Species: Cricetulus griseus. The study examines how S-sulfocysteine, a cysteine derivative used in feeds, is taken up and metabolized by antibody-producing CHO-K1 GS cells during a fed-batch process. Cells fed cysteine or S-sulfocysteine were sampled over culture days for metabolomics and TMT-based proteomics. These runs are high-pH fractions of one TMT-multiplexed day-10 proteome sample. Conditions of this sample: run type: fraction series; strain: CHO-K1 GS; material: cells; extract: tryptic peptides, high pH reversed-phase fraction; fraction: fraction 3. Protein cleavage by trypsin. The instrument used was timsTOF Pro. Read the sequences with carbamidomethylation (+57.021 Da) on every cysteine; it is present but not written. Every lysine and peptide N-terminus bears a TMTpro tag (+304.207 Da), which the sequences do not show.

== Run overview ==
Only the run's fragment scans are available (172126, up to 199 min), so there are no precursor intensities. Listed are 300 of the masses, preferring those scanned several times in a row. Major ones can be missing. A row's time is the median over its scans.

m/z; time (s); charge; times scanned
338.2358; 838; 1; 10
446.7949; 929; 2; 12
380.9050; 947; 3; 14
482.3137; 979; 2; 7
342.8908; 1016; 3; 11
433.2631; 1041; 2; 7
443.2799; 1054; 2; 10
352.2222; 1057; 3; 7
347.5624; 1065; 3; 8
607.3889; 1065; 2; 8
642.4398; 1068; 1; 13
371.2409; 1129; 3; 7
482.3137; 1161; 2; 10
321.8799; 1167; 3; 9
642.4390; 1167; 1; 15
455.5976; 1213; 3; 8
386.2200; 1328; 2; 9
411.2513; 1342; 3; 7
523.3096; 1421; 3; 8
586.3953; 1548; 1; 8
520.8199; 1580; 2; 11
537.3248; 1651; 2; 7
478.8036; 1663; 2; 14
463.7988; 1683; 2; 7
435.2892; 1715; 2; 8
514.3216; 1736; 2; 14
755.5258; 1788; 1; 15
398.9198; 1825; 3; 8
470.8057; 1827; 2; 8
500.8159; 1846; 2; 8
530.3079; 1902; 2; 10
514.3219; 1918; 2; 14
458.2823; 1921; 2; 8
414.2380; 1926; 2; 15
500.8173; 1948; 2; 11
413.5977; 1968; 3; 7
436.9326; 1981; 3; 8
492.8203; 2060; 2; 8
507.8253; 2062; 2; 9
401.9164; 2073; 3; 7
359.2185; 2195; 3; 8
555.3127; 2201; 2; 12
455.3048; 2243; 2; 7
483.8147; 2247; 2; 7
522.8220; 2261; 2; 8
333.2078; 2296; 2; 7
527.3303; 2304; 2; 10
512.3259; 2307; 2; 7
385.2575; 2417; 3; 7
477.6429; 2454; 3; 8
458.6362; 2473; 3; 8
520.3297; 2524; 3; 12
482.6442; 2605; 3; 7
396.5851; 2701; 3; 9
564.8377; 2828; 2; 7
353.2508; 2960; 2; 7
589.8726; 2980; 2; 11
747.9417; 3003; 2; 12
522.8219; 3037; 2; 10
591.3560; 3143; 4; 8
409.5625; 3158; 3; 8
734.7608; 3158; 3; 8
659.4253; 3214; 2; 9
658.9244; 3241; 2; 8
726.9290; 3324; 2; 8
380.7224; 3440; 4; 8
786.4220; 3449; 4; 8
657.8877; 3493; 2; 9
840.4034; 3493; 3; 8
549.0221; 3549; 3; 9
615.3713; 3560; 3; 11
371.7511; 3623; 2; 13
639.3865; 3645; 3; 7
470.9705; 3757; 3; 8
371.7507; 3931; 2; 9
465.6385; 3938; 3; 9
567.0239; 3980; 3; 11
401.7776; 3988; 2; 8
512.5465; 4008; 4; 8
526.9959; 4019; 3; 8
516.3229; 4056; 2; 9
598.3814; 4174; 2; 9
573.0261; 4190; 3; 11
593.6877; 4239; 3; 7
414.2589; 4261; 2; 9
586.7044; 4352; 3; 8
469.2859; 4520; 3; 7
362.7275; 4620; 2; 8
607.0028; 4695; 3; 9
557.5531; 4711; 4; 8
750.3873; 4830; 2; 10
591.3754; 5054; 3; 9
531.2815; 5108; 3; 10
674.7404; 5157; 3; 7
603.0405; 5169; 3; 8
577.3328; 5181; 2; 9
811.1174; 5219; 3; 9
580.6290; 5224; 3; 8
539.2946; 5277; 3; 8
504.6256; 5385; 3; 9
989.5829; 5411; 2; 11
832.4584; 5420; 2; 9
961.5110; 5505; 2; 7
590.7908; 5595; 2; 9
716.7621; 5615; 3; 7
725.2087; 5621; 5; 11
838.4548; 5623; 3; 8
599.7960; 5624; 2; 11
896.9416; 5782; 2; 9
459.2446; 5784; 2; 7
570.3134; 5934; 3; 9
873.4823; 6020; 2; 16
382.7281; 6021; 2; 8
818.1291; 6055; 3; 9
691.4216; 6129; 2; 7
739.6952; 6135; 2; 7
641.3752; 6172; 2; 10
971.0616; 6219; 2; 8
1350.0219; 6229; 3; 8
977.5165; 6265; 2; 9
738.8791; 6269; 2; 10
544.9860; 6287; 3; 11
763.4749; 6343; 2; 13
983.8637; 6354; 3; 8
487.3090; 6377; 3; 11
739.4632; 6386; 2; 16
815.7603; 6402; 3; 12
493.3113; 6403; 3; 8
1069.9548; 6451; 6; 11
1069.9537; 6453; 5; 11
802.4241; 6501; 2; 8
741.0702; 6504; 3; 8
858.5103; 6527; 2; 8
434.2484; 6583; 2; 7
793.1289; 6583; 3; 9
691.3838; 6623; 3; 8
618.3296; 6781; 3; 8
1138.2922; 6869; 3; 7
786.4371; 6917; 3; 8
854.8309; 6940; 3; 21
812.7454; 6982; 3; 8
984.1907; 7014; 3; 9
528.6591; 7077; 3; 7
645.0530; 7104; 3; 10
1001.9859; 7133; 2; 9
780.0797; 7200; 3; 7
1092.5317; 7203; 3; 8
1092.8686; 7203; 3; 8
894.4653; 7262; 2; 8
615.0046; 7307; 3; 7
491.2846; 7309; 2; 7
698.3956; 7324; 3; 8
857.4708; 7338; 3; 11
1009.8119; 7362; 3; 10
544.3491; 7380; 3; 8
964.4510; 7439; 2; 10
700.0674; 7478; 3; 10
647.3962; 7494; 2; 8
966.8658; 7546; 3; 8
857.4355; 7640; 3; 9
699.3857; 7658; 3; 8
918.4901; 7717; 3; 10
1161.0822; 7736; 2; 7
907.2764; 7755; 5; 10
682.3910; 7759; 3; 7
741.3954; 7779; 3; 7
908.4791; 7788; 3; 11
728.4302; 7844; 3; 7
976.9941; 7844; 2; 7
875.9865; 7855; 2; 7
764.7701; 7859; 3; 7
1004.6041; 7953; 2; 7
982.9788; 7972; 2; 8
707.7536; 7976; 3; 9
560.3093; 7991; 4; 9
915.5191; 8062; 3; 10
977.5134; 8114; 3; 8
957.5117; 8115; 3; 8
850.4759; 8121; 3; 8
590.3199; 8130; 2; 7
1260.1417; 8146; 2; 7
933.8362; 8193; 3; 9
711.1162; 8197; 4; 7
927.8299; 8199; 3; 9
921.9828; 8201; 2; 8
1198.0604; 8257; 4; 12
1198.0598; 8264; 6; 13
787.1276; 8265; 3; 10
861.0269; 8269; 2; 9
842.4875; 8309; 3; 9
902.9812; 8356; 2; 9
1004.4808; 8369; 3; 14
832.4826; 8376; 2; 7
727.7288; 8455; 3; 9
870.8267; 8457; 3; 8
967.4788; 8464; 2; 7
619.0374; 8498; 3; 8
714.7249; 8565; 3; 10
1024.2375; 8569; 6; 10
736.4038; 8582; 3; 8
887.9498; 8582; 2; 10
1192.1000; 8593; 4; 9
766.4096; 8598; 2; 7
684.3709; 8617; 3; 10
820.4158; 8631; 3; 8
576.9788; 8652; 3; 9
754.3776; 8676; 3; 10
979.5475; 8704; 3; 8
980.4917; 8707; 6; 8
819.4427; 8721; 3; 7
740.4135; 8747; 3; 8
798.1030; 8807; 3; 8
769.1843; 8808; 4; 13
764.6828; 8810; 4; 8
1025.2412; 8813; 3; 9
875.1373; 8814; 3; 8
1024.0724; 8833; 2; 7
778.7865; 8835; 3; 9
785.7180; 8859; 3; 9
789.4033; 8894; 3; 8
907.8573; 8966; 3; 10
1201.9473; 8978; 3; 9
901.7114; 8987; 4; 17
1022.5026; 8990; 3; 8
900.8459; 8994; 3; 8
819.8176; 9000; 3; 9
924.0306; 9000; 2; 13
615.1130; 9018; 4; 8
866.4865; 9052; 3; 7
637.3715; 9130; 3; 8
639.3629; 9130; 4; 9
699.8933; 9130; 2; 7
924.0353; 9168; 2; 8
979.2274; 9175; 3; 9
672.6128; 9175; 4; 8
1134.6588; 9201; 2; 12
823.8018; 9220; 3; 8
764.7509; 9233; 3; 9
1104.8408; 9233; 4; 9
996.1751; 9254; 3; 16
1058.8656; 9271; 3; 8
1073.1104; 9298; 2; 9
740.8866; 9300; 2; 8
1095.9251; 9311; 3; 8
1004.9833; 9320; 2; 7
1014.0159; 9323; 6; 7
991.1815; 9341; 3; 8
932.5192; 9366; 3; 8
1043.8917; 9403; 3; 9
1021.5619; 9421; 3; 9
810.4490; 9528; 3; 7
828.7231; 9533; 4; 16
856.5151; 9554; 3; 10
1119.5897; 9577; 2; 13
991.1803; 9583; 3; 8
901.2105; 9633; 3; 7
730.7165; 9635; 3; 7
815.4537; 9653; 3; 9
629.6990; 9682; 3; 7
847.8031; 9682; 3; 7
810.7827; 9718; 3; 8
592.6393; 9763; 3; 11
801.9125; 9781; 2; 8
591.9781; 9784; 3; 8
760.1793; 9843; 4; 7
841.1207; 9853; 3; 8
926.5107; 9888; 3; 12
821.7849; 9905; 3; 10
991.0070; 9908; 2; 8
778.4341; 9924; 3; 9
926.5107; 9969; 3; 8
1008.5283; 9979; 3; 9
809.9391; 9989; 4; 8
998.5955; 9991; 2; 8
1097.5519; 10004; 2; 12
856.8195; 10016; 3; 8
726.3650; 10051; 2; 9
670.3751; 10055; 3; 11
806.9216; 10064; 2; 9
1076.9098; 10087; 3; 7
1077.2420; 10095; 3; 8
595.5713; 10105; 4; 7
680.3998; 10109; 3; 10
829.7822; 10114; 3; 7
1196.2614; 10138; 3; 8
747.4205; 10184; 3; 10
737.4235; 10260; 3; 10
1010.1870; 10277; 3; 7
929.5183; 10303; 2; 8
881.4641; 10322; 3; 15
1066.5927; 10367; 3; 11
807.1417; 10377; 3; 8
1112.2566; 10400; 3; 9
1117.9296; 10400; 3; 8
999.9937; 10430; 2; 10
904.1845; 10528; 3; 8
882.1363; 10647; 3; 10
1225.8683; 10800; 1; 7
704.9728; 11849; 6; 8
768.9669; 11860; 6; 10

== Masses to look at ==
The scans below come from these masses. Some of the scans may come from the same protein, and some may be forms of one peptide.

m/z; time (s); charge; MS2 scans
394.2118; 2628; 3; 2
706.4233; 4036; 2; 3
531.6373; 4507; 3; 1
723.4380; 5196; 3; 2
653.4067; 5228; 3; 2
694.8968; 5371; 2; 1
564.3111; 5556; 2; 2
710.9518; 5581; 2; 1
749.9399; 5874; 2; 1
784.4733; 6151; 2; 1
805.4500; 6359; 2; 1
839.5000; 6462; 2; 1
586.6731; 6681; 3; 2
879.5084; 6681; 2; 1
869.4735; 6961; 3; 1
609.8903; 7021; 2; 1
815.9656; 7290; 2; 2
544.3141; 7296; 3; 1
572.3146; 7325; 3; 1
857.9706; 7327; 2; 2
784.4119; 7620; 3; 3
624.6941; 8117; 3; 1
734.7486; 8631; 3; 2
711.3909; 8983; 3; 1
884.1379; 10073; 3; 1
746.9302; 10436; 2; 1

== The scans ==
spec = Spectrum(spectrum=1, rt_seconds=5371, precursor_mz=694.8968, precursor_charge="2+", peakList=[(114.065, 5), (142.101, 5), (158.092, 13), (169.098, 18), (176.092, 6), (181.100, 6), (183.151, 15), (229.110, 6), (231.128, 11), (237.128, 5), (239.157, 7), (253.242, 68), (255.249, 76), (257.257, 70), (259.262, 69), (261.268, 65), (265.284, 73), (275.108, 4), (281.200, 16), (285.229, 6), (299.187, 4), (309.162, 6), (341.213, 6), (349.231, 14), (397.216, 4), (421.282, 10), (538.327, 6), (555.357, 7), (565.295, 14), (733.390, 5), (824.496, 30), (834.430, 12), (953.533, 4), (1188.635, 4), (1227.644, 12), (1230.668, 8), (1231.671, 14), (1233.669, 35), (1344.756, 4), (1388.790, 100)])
Possible sequences:
  MEPATPLAVR (high)
From: RAB3 GTPase activating protein subunit 2 (Rab3gap2, A0A8C2LGW3)
Fragment ions: 555.357 is y5+, 824.496 is y8+ +PAT, 953.533 is y9+ +E, 565.295 is b2+ +ME, 733.390 is b4+ +PA, 834.430 is b5+ +T, 158.092 is y1-NH3+, 538.327 is y5-NH3+, 1388.790 is precursor+

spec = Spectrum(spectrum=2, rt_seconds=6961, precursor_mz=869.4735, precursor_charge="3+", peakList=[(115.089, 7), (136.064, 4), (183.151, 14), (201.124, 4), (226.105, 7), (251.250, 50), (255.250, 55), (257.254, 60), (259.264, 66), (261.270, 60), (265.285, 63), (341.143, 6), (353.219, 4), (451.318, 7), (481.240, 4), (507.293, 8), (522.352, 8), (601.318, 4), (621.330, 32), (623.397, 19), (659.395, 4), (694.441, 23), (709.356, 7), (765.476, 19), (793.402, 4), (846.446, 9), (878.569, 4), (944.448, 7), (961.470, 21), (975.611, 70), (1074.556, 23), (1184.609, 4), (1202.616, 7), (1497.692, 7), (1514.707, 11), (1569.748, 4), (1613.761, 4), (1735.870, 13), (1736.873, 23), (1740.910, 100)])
Possible sequences:
  AMNPQDLQNTDVPIAATAK (very high)
From: RAB3 GTPase activating protein subunit 2 (Rab3gap2, A0A8C2LGW3)
Fragment ions: 451.318 is y1+ +K, 522.352 is y2+ +A, 623.397 is y3+ +T, 694.441 is y4+ +A, 765.476 is y5+ +A, 878.569 is y6+ +I, 975.611 is y7+ +P, 507.293 is b2+ +AM, 621.330 is b3+ +N, 846.446 is b5+ +PQ, 961.470 is b6+ +D, 1074.556 is b7+ +L, 1202.616 is b8+ +Q, 944.448 is b6-NH3+, 1184.609 is b8-H2O+, 1514.707 is b11-H2O+, 1613.761 is b12-H2O+, 341.143 is int(PQD), 353.219 is int(PIAA)

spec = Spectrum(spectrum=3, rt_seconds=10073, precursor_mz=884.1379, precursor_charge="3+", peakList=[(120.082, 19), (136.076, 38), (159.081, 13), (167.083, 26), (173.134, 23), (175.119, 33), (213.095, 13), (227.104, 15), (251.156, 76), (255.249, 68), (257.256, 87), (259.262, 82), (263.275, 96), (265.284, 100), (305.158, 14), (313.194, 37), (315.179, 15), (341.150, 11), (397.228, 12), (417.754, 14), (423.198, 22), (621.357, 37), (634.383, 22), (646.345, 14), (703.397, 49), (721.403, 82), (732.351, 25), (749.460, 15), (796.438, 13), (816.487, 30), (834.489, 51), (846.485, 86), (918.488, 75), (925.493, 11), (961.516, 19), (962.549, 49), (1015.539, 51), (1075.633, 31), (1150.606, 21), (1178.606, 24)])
Possible sequences:
  DLTSIQLLPSGEMDPNFISIR (high)
From: RAB3 GTPase activating protein subunit 2 (Rab3gap2, A0A8C2LGW3)
Fragment ions: 175.119 is y1+ +R, 846.485 is y7+, 961.516 is y8+ +D, 721.403 is b4+, 834.489 is b5+ +I, 962.549 is b6+ +Q, 1075.633 is b7+ +L, 703.397 is b4-H2O+, 816.487 is b5-H2O+, 120.082 is imm. F

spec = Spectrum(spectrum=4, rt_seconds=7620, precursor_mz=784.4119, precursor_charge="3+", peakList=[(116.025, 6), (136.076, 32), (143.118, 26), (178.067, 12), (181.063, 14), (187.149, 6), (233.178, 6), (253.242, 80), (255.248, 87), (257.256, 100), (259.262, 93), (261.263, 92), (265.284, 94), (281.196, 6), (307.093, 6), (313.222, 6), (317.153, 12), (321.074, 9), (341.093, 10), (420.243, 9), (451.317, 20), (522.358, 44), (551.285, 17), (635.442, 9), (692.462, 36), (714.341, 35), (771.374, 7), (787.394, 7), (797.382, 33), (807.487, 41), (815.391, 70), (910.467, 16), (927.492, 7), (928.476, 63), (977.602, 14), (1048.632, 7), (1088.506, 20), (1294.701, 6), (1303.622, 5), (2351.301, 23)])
Possible sequences:
  DMYTICQSAGLDGLAK (very high)
From: Transcription elongation factor SPT6 (Supt6h, G3IGH6)
Fragment ions: 451.317 is y1+ +K, 522.358 is y2+ +A, 635.442 is y3+ +L, 692.462 is y4+ +G, 807.487 is y5+ +D, 977.602 is y7+ +GL, 1048.632 is y8+ +A, 420.243 is b1+ +D, 551.285 is b2+ +M, 714.341 is b3+ +Y, 815.391 is b4+ +T, 928.476 is b5+ +I, 1088.506 is b6+ +C, 797.382 is b4-H2O+, 910.467 is b5-H2O+, 787.394 is a4+, 136.076 is imm. Y

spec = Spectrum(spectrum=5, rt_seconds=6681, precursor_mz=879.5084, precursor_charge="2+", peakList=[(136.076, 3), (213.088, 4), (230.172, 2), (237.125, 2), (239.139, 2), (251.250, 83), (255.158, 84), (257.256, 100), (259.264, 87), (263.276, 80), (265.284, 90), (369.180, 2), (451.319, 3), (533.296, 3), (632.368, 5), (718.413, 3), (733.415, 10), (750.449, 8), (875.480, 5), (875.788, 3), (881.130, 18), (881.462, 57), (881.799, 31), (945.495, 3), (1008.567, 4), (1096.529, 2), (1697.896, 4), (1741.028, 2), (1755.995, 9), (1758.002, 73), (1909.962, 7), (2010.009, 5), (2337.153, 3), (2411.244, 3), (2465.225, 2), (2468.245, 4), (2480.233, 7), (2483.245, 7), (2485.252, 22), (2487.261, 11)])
Possible sequences:
  VQYVVDPAMK (low)
From: Anaphase-promoting complex subunit 1 (Anapc1, A0A8C2N0R8), if the peptide is right
Fragment ions: 451.319 is y1+ +K, 750.449 is y4+ +PAM, 1008.567 is b6+, 733.415 is y4-NH3+, 1758.002 is precursor+, 136.076 is imm. Y

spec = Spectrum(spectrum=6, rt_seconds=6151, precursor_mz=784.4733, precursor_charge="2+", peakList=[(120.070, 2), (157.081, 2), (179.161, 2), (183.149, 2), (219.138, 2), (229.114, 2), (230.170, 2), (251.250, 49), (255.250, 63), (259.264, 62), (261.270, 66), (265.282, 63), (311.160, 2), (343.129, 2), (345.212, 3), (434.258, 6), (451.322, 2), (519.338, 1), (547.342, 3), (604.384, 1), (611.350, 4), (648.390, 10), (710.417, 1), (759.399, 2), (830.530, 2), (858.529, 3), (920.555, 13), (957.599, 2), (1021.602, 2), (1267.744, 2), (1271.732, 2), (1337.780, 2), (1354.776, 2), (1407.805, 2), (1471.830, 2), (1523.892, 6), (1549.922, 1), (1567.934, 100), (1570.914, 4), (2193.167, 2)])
Possible sequences:
  EITPLVCK (high)
From: Anaphase-promoting complex subunit 1 (Anapc1, A0A8C2N0R8)
Fragment ions: 451.322 is y1+ +K, 611.350 is y2+ +C, 710.417 is y3+ +V, 920.555 is y5+ +PL, 1021.602 is y6+ +T, 434.258 is b1+ +E, 547.342 is b2+ +I, 648.390 is b3+ +T, 858.529 is b5+ +PL, 957.599 is b6+ +V, 519.338 is a2+, 830.530 is a5+, 1567.934 is precursor+

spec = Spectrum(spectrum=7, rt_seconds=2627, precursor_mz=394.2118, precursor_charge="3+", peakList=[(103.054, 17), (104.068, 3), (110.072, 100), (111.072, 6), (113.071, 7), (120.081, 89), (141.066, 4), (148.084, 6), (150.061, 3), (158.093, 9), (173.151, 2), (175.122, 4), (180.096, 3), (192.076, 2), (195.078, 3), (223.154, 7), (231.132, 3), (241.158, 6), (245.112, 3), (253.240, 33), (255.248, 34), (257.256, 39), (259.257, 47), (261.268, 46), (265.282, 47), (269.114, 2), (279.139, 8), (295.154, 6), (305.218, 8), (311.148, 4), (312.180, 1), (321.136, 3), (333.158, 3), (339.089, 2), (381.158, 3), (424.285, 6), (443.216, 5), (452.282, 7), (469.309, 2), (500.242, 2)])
Possible sequences:
  FQTGMHR (very high)
From: Anaphase-promoting complex subunit 1 (Anapc1, A0A8C2N0R8)
Fragment ions: 175.122 is y1+ +R, 312.180 is y2+ +H, 443.216 is y3+ +M, 500.242 is y4+ +G, 452.282 is b1+ +F, 158.093 is y1-NH3+, 295.154 is y2-NH3+, 424.285 is a1+, 110.072 is imm. H, 120.081 is imm. F, 305.218 is tag ion

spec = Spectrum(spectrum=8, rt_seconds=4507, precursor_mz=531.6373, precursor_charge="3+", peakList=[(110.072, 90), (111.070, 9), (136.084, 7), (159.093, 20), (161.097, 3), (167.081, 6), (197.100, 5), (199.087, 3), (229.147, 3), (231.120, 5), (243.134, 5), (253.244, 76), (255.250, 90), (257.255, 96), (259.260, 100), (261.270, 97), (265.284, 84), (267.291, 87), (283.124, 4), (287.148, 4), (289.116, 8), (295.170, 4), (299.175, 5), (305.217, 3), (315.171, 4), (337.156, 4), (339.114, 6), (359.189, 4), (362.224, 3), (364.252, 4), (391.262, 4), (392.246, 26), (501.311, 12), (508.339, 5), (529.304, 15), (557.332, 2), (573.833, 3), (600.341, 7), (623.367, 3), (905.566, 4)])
Possible sequences: unassigned

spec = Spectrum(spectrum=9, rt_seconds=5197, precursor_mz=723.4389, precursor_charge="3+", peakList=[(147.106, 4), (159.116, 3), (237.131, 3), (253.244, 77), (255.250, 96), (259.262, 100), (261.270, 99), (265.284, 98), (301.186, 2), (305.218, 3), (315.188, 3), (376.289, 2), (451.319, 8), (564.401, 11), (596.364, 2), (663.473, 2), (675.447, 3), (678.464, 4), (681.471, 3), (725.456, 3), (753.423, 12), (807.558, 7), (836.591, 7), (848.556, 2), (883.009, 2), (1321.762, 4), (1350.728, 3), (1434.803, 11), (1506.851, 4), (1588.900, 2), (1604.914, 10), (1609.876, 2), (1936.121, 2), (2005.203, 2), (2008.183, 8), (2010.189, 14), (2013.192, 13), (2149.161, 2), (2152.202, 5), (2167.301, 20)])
Possible sequences:
  VKPEEENAVLK (high)
From: Anaphase-promoting complex subunit 1 (Anapc1, A0A8C2N0R8)
Fragment ions: 451.319 is y1+ +K, 564.401 is y2+ +L, 663.473 is y3+ +V, 848.556 is y5+ +NA, 883.009 is y10++, 836.591 is b2+ +VK, 596.364 is b5++ +PEE, 1434.803 is b7+ +EN, 753.423 is b8++ +A, 1604.914 is b9+ +V, 376.289 is a1+

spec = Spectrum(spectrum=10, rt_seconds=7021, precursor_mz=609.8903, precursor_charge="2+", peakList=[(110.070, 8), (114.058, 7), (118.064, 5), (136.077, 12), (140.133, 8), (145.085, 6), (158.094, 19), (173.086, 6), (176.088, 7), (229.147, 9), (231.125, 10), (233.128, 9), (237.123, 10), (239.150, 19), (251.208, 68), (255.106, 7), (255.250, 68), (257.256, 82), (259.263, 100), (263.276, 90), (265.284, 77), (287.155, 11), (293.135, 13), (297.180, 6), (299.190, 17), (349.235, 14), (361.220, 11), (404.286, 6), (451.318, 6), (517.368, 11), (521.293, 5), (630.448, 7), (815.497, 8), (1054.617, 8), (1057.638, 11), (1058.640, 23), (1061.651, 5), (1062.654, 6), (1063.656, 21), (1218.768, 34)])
Possible sequences:
  VILLDVSR (high)
  VLIDSVLR (very low)
More than one sequence is compatible with the scan.
From: RAB3 GTPase activating protein subunit 2 (Rab3gap2, A0A8C2LGW3)
Fragment ions (best match): 361.220 is y3+ +VSR, 815.497 is y7+, 404.286 is b1+ +V, 517.368 is b2+ +I, 630.448 is b3+ +L, 158.094 is y1-NH3+, 1218.768 is precursor+

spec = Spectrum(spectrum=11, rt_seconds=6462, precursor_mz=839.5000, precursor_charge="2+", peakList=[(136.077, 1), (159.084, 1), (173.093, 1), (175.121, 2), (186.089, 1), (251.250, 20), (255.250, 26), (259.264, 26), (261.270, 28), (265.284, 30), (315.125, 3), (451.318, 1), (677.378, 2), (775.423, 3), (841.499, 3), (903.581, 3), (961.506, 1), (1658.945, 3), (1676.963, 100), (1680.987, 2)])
Possible sequences:
  QDLNPELLK (high)
From: RAB3 GTPase activating protein subunit 2 (Rab3gap2, A0A8C2LGW3)
Fragment ions: 451.318 is y1+ +K, 903.581 is y5+, 775.423 is b4+

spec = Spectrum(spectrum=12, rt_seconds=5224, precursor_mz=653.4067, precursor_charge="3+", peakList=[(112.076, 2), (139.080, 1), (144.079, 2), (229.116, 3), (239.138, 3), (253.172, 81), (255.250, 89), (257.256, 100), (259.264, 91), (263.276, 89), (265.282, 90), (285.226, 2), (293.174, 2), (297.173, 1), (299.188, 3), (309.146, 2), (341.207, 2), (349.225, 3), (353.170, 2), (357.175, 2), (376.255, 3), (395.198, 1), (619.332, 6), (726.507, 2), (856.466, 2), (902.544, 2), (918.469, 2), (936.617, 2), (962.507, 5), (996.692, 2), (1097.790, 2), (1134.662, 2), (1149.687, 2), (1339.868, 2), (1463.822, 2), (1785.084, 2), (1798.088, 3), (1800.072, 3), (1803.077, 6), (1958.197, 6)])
Possible sequences:
  AQDIETLKK (high)
From: Transcription elongation factor SPT6 (Supt6h, G3IGH6)
Fragment ions: 996.692 is y3+ +LKK, 1339.868 is y6+ +IET, 376.255 is b1+ +A, 619.332 is b3+ +QD, 962.507 is b6+ +IET, 1958.197 is precursor+

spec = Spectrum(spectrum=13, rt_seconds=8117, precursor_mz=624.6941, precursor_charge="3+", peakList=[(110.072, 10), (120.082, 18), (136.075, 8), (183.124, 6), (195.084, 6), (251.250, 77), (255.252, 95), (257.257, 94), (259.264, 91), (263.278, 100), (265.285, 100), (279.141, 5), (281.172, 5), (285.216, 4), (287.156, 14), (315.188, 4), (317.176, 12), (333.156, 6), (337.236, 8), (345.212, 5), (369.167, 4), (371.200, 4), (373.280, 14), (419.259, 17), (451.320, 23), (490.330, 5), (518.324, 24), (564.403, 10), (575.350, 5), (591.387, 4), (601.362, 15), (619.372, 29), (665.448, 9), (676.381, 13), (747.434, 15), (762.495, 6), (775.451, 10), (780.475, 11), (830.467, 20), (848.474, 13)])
Possible sequences:
  NVTQTLMDTLK (very high)
From: RAB3 GTPase activating protein subunit 2 (Rab3gap2, A0A8C2LGW3)
Fragment ions: 451.320 is y1+ +K, 564.403 is y2+ +L, 665.448 is y3+ +T, 780.475 is y4+ +D, 419.259 is b1+ +N, 518.324 is b2+ +V, 619.372 is b3+ +T, 747.434 is b4+ +Q, 848.474 is b5+ +T, 601.362 is b3-H2O+, 830.467 is b5-H2O+, 490.330 is a2+, 591.387 is a3+

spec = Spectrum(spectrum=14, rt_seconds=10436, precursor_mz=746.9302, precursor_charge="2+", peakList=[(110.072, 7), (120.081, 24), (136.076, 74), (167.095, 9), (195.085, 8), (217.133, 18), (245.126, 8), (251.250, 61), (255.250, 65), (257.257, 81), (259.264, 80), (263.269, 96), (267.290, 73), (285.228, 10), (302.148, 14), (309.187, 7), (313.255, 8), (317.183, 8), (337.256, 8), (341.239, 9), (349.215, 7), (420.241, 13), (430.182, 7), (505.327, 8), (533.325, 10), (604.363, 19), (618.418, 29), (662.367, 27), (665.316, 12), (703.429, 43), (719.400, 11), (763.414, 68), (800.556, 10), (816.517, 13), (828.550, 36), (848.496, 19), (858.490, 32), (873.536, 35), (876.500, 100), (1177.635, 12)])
Possible sequences:
  DLETLPFGIAL (very high)
From: Anaphase-promoting complex subunit 1 (Anapc1, A0A8C2N0R8)
Fragment ions: 420.241 is b1+ +D, 533.325 is b2+ +L, 662.367 is b3+ +E, 763.414 is b4+ +T, 876.500 is b5+ +L, 1177.635 is b8+ +PFG, 858.490 is b5-H2O+, 505.327 is a2+, 302.148 is int(PFG), 120.081 is imm. F

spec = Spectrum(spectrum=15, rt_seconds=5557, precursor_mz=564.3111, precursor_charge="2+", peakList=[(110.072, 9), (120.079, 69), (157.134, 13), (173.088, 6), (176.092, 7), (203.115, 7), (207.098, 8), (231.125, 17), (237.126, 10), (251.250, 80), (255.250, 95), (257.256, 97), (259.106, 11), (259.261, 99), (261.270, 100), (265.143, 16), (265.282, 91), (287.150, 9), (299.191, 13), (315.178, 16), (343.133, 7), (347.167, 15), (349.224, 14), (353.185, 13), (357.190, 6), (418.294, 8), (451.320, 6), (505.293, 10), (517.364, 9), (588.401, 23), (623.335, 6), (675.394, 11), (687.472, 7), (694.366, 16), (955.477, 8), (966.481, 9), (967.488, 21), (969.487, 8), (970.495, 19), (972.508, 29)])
Possible sequences:
  EALGFMR (high)
From: Transcription elongation factor SPT6 (Supt6h, G3IGH6)
Fragment ions: 623.335 is y5+, 694.366 is y6+ +A, 505.293 is b2+ +EA, 675.394 is b4+ +LG, 120.079 is imm. F

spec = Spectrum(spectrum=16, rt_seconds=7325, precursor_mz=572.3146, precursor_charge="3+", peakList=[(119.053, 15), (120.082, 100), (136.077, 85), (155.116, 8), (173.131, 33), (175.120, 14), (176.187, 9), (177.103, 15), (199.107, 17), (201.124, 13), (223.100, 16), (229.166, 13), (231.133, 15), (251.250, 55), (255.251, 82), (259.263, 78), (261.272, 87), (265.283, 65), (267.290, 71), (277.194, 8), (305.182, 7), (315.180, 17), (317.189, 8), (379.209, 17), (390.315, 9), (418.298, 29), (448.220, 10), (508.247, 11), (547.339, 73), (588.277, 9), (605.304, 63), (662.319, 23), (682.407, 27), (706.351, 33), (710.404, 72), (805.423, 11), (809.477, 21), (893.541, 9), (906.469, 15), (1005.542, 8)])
Possible sequences:
  IEYVTVTPEGFR (very high)
From: Transcription elongation factor SPT6 (Supt6h, G3IGH6)
Fragment ions: 175.120 is y1+ +R, 379.209 is y3+ +GF, 508.247 is y4+ +E, 605.304 is y5+ +P, 706.351 is y6+ +T, 805.423 is y7+ +V, 906.469 is y8+ +T, 1005.542 is y9+ +V, 418.298 is b1+ +I, 547.339 is b2+ +E, 710.404 is b3+ +Y, 809.477 is b4+ +V, 588.277 is y5-NH3+, 682.407 is a3+, 199.107 is int(TP), 201.124 is int(VT), 120.082 is imm. F, 136.077 is imm. Y

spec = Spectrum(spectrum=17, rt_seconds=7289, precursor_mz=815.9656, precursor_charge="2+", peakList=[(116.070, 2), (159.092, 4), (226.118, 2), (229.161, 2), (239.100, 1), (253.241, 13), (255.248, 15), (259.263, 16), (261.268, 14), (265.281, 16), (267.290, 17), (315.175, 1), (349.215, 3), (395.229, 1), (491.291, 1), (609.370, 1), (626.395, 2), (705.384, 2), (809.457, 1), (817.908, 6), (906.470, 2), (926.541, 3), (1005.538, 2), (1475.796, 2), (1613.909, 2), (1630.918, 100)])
Possible sequences:
  WVDSNVPQIIR (high)
From: Anaphase-promoting complex subunit 1 (Anapc1, A0A8C2N0R8)
Fragment ions: 626.395 is y5+, 926.541 is y8+ +SNV, 491.291 is b1+ +W, 705.384 is b3+ +VD, 906.470 is b5+ +SN, 1005.538 is b6+ +V, 609.370 is y5-NH3+, 1630.918 is precursor+, 159.092 is imm. W

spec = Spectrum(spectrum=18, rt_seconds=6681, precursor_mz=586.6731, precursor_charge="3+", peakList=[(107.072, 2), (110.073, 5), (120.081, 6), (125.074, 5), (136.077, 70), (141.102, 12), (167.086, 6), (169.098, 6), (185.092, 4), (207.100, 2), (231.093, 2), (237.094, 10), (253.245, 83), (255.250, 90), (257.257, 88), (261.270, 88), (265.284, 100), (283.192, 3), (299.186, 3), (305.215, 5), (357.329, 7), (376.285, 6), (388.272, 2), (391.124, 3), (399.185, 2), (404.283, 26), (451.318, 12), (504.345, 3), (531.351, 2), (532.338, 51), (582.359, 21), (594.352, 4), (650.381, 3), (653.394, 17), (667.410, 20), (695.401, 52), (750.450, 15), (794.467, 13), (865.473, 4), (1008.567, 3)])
Possible sequences:
  VQYVVDPAMK (very high)
From: Anaphase-promoting complex subunit 1 (Anapc1, A0A8C2N0R8)
Fragment ions: 451.318 is y1+ +K, 582.359 is y2+ +M, 653.394 is y3+ +A, 750.450 is y4+ +P, 865.473 is y5+ +D, 404.283 is b1+ +V, 532.338 is b2+ +Q, 695.401 is b3+ +Y, 794.467 is b4+ +V, 1008.567 is b6+ +VD, 376.285 is a1+, 504.345 is a2+, 667.410 is a3+, 136.077 is imm. Y, 305.215 is tag ion

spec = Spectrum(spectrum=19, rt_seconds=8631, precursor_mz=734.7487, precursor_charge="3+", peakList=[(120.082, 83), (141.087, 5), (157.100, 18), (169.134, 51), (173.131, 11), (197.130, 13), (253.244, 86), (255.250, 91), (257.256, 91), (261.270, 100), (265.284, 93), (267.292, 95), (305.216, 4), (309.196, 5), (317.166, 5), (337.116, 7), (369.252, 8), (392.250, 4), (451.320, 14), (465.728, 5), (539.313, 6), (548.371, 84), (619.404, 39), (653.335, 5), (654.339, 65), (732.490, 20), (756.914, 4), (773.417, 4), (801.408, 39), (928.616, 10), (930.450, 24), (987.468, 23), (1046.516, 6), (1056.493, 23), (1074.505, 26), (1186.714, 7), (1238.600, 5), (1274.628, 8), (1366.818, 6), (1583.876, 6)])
Possible sequences:
  SFDFEGSLSPVIAPK (very high)
From: Anaphase-promoting complex subunit 1 (Anapc1, A0A8C2N0R8)
Fragment ions: 451.320 is y1+ +K, 548.371 is y2+ +P, 619.404 is y3+ +A, 732.490 is y4+ +I, 928.616 is y6+ +PV, 392.250 is b1+ +S, 539.313 is b2+ +F, 654.339 is b3+ +D, 801.408 is b4+ +F, 930.450 is b5+ +E, 987.468 is b6+ +G, 1074.505 is b7+ +S, 1274.628 is b9+ +LS, 1056.493 is b7-H2O+, 773.417 is a4+, 120.082 is imm. F, 305.216 is tag ion

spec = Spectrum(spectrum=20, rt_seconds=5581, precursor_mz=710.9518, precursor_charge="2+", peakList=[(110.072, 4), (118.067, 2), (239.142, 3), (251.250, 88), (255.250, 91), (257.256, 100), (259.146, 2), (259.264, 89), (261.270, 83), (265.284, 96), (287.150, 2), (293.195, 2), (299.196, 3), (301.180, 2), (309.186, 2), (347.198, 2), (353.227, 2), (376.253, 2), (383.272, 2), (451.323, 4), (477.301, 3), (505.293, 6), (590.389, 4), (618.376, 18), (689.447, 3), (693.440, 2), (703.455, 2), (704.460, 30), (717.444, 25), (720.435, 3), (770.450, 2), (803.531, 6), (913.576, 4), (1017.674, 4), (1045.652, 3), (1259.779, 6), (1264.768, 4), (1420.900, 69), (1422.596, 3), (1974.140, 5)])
Possible sequences: no peptide assigned

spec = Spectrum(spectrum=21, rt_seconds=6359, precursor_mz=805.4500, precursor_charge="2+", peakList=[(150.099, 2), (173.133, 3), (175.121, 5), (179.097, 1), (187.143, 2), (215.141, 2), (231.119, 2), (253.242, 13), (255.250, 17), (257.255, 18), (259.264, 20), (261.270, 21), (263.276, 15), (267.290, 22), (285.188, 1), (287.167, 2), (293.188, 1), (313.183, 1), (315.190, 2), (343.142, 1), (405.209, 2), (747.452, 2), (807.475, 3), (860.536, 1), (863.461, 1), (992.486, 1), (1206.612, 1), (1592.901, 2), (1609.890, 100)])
Possible sequences:
  VTLELSNGSMVR (high)
From: Anaphase-promoting complex subunit 1 (Anapc1, A0A8C2N0R8)
Fragment ions: 175.121 is y1+ +R, 992.486 is y9+, 1206.612 is y11+ +TL, 747.452 is b4+, 860.536 is b5+ +L, 1609.890 is precursor+

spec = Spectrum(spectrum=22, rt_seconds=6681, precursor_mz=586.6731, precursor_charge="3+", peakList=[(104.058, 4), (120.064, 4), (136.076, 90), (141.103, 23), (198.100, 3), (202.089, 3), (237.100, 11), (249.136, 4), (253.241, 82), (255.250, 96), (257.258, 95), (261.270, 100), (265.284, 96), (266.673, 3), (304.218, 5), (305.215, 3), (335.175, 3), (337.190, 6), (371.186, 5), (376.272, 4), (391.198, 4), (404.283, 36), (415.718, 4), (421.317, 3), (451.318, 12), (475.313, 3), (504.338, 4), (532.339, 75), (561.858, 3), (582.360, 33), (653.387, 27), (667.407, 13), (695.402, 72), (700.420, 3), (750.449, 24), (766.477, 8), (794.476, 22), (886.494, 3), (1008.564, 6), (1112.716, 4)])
Same precursor as scan 18 and at about the same time. The peaks in common include that scan's b2+, b3+, b4+, b6+, y1+, y2+, y3+ and y4+.
Possible sequences:
  VQYVVDPAMK (very high)
From: Anaphase-promoting complex subunit 1 (Anapc1, A0A8C2N0R8)
Fragment ions: 451.318 is y1+ +K, 582.360 is y2+ +M, 653.387 is y3+ +A, 750.449 is y4+ +P, 404.283 is b1+ +V, 532.339 is b2+ +Q, 695.402 is b3+ +Y, 794.476 is b4+ +V, 1008.564 is b6+ +VD, 504.338 is a2+, 667.407 is a3+, 766.477 is a4+, 391.198 is int(QYV), 136.076 is imm. Y, 305.215 is tag ion

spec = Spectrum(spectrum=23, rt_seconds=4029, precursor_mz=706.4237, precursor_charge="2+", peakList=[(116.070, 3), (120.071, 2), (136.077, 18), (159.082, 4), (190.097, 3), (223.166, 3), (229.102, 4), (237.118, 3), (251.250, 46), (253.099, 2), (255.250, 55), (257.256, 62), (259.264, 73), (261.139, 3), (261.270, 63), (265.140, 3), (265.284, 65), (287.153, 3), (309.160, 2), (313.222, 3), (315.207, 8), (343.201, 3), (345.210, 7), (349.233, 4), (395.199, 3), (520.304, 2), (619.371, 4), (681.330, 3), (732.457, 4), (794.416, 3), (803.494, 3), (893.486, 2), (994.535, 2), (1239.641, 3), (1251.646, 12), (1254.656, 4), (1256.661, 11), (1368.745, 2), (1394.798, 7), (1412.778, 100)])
Possible sequences:
  GGVADSVAK (low)
From: RAB3 GTPase activating protein subunit 2 (Rab3gap2, A0A8C2LGW3), if the peptide is right
Fragment ions: no assignments
Looks chimeric with: NTVIATGGYGR, charge 2, m/z 706.89; its peaks: 520.304 is b2+, 619.371 is b3+, 681.330 is y7+, 732.457 is b4+, 794.416 is y8+, 803.494 is b5+, 893.486 is y9+, 994.535 is y10+

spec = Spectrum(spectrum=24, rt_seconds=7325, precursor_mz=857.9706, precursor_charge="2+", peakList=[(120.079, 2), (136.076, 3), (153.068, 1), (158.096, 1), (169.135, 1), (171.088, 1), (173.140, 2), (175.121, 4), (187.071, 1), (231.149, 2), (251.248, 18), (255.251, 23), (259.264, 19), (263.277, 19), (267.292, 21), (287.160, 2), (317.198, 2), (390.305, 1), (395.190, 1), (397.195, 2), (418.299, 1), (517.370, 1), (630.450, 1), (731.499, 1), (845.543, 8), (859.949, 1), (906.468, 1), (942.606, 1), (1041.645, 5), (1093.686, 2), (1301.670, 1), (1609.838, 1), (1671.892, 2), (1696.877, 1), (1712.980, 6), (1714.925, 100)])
The same neutral mass as scan 16, at another charge and at about the same time. Recurring here: that scan's b1+, y1+ and y8+.
Possible sequences:
  IEYVTVTPEGFR (high)
From: Transcription elongation factor SPT6 (Supt6h, G3IGH6)
Fragment ions: 175.121 is y1+ +R, 906.468 is y8+, 418.299 is b1+ +I, 390.305 is a1+, 1714.925 is precursor+, 120.079 is imm. F, 136.076 is imm. Y

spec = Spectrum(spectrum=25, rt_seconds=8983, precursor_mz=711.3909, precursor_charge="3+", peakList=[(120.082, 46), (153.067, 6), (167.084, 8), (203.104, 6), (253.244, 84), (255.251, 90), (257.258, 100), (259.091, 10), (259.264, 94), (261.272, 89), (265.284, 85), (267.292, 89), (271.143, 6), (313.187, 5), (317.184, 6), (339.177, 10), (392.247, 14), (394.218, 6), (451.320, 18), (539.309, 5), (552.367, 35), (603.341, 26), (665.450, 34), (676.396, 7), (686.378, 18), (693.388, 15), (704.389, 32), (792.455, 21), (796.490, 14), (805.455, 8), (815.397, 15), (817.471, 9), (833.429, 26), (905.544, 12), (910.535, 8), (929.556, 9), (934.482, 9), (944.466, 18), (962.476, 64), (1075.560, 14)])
Possible sequences:
  SPNTEEIFNMLTK (very high)
From: Transcription elongation factor SPT6 (Supt6h, G3IGH6)
Fragment ions: 451.320 is y1+ +K, 552.367 is y2+ +T, 665.450 is y3+ +L, 796.490 is y4+ +M, 910.535 is y5+ +N, 392.247 is b1+ +S, 603.341 is b3+ +PN, 704.389 is b4+ +T, 833.429 is b5+ +E, 962.476 is b6+ +E, 1075.560 is b7+ +I, 686.378 is b4-H2O+, 944.466 is b6-H2O+, 676.396 is a4+, 934.482 is a6+, 120.082 is imm. F

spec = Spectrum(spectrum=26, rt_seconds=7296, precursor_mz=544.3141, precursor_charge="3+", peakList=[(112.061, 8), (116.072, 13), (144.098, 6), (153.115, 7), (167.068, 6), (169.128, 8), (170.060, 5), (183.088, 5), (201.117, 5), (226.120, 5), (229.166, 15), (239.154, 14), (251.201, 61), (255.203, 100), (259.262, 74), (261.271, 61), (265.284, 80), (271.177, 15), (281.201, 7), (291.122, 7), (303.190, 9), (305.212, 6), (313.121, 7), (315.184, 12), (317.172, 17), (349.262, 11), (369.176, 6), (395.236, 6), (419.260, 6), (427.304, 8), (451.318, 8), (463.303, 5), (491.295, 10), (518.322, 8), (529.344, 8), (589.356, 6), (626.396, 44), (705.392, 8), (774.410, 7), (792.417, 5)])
Same neutral mass as scan 17, at another charge and at about the same time. The peaks in common include scan 17's b1+, b3+ and y5+.
Possible sequences:
  WVDSNVPQIIR (high)
From: Anaphase-promoting complex subunit 1 (Anapc1, A0A8C2N0R8)
Fragment ions: 529.344 is y4+, 626.396 is y5+ +P, 491.295 is b1+ +W, 705.392 is b3+ +VD, 792.417 is b4+ +S, 271.177 is y2-NH3+, 774.410 is b4-H2O+, 463.303 is a1+, 305.212 is tag ion

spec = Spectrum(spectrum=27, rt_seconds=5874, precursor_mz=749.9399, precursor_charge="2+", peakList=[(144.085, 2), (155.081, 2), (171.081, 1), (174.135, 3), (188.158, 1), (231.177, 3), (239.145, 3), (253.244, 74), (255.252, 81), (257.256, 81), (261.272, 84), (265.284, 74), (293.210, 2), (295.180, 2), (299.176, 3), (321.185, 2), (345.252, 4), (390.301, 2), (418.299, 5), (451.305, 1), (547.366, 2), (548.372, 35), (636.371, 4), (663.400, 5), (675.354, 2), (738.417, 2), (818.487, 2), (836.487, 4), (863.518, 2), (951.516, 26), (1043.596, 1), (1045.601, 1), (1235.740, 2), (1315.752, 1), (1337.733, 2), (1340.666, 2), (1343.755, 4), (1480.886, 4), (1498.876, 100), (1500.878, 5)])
Possible sequences:
  LMSTVDPK (low)
From: Serine/arginine-rich splicing factor 11 isoform X6 (Srsf11, A0A9J7J663), if the peptide is right
Fragment ions: 548.372 is y2+ +PK, 663.400 is y3+ +D, 863.518 is y5+ +TV, 418.299 is b1+ +L, 636.371 is b3+ +MS, 836.487 is b5+ +TV, 951.516 is b6+ +D, 390.301 is a1+, 1498.876 is precursor+

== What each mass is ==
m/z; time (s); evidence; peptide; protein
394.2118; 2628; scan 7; FQTGMHR; Anapc1
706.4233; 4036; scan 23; GGVADSVAK (uncertain); Rab3gap2, if the peptide is right
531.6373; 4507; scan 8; unlabelled; -
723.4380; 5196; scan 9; VKPEEENAVLK; Anapc1
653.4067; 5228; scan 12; AQDIETLKK; Supt6h
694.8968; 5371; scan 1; MEPATPLAVR; Rab3gap2
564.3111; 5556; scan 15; EALGFMR; Supt6h
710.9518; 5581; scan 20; unlabelled; -
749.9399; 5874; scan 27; LMSTVDPK (uncertain); Srsf11, if the peptide is right
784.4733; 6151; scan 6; EITPLVCK; Anapc1
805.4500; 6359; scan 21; VTLELSNGSMVR; Anapc1
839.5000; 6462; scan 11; QDLNPELLK; Rab3gap2
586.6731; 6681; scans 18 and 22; VQYVVDPAMK; Anapc1
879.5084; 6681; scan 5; VQYVVDPAMK (uncertain); Anapc1, if the peptide is right
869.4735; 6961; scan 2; AMNPQDLQNTDVPIAATAK; Rab3gap2
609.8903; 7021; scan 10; VILLDVSR; Rab3gap2
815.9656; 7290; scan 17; WVDSNVPQIIR; Anapc1
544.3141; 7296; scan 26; WVDSNVPQIIR; Anapc1
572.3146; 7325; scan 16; IEYVTVTPEGFR; Supt6h
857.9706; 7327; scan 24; IEYVTVTPEGFR; Supt6h
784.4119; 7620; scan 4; DMYTICQSAGLDGLAK; Supt6h
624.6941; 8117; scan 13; NVTQTLMDTLK; Rab3gap2
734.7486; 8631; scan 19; SFDFEGSLSPVIAPK; Anapc1
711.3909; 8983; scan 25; SPNTEEIFNMLTK; Supt6h
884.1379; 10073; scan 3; DLTSIQLLPSGEMDPNFISIR; Rab3gap2
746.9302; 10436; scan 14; DLETLPFGIAL; Anapc1

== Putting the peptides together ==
- Scans 1, 2, 3, 10, 11 and 13: 6 peptides of RAB3 GTPase activating protein subunit 2 (Rab3gap2, A0A8C2LGW3). These scans cover residues 367-376, 407-414, 610-620, 948-956, 1192-1212 and 1339-1357 of its 1389 residues. Scan 23 may belong here too.
- Scans 4, 12, 15, 16, 24 and 25: 5 peptides of Transcription elongation factor SPT6 (Supt6h, G3IGH6). These scans cover residues 360-366, 521-536, 829-837, 1142-1154 and 1483-1494 of its 1725 residues.
- Scans 6, 7, 9, 14, 17, 18, 19, 21, 22 and 26: 8 peptides of Anaphase-promoting complex subunit 1 (Anapc1, A0A8C2N0R8). These scans cover residues 219-226, 236-245, 274-284, 595-606, 680-694, 943-953, 1336-1342 and 1425-1435 of its 1944 residues. Scan 5 may belong here too.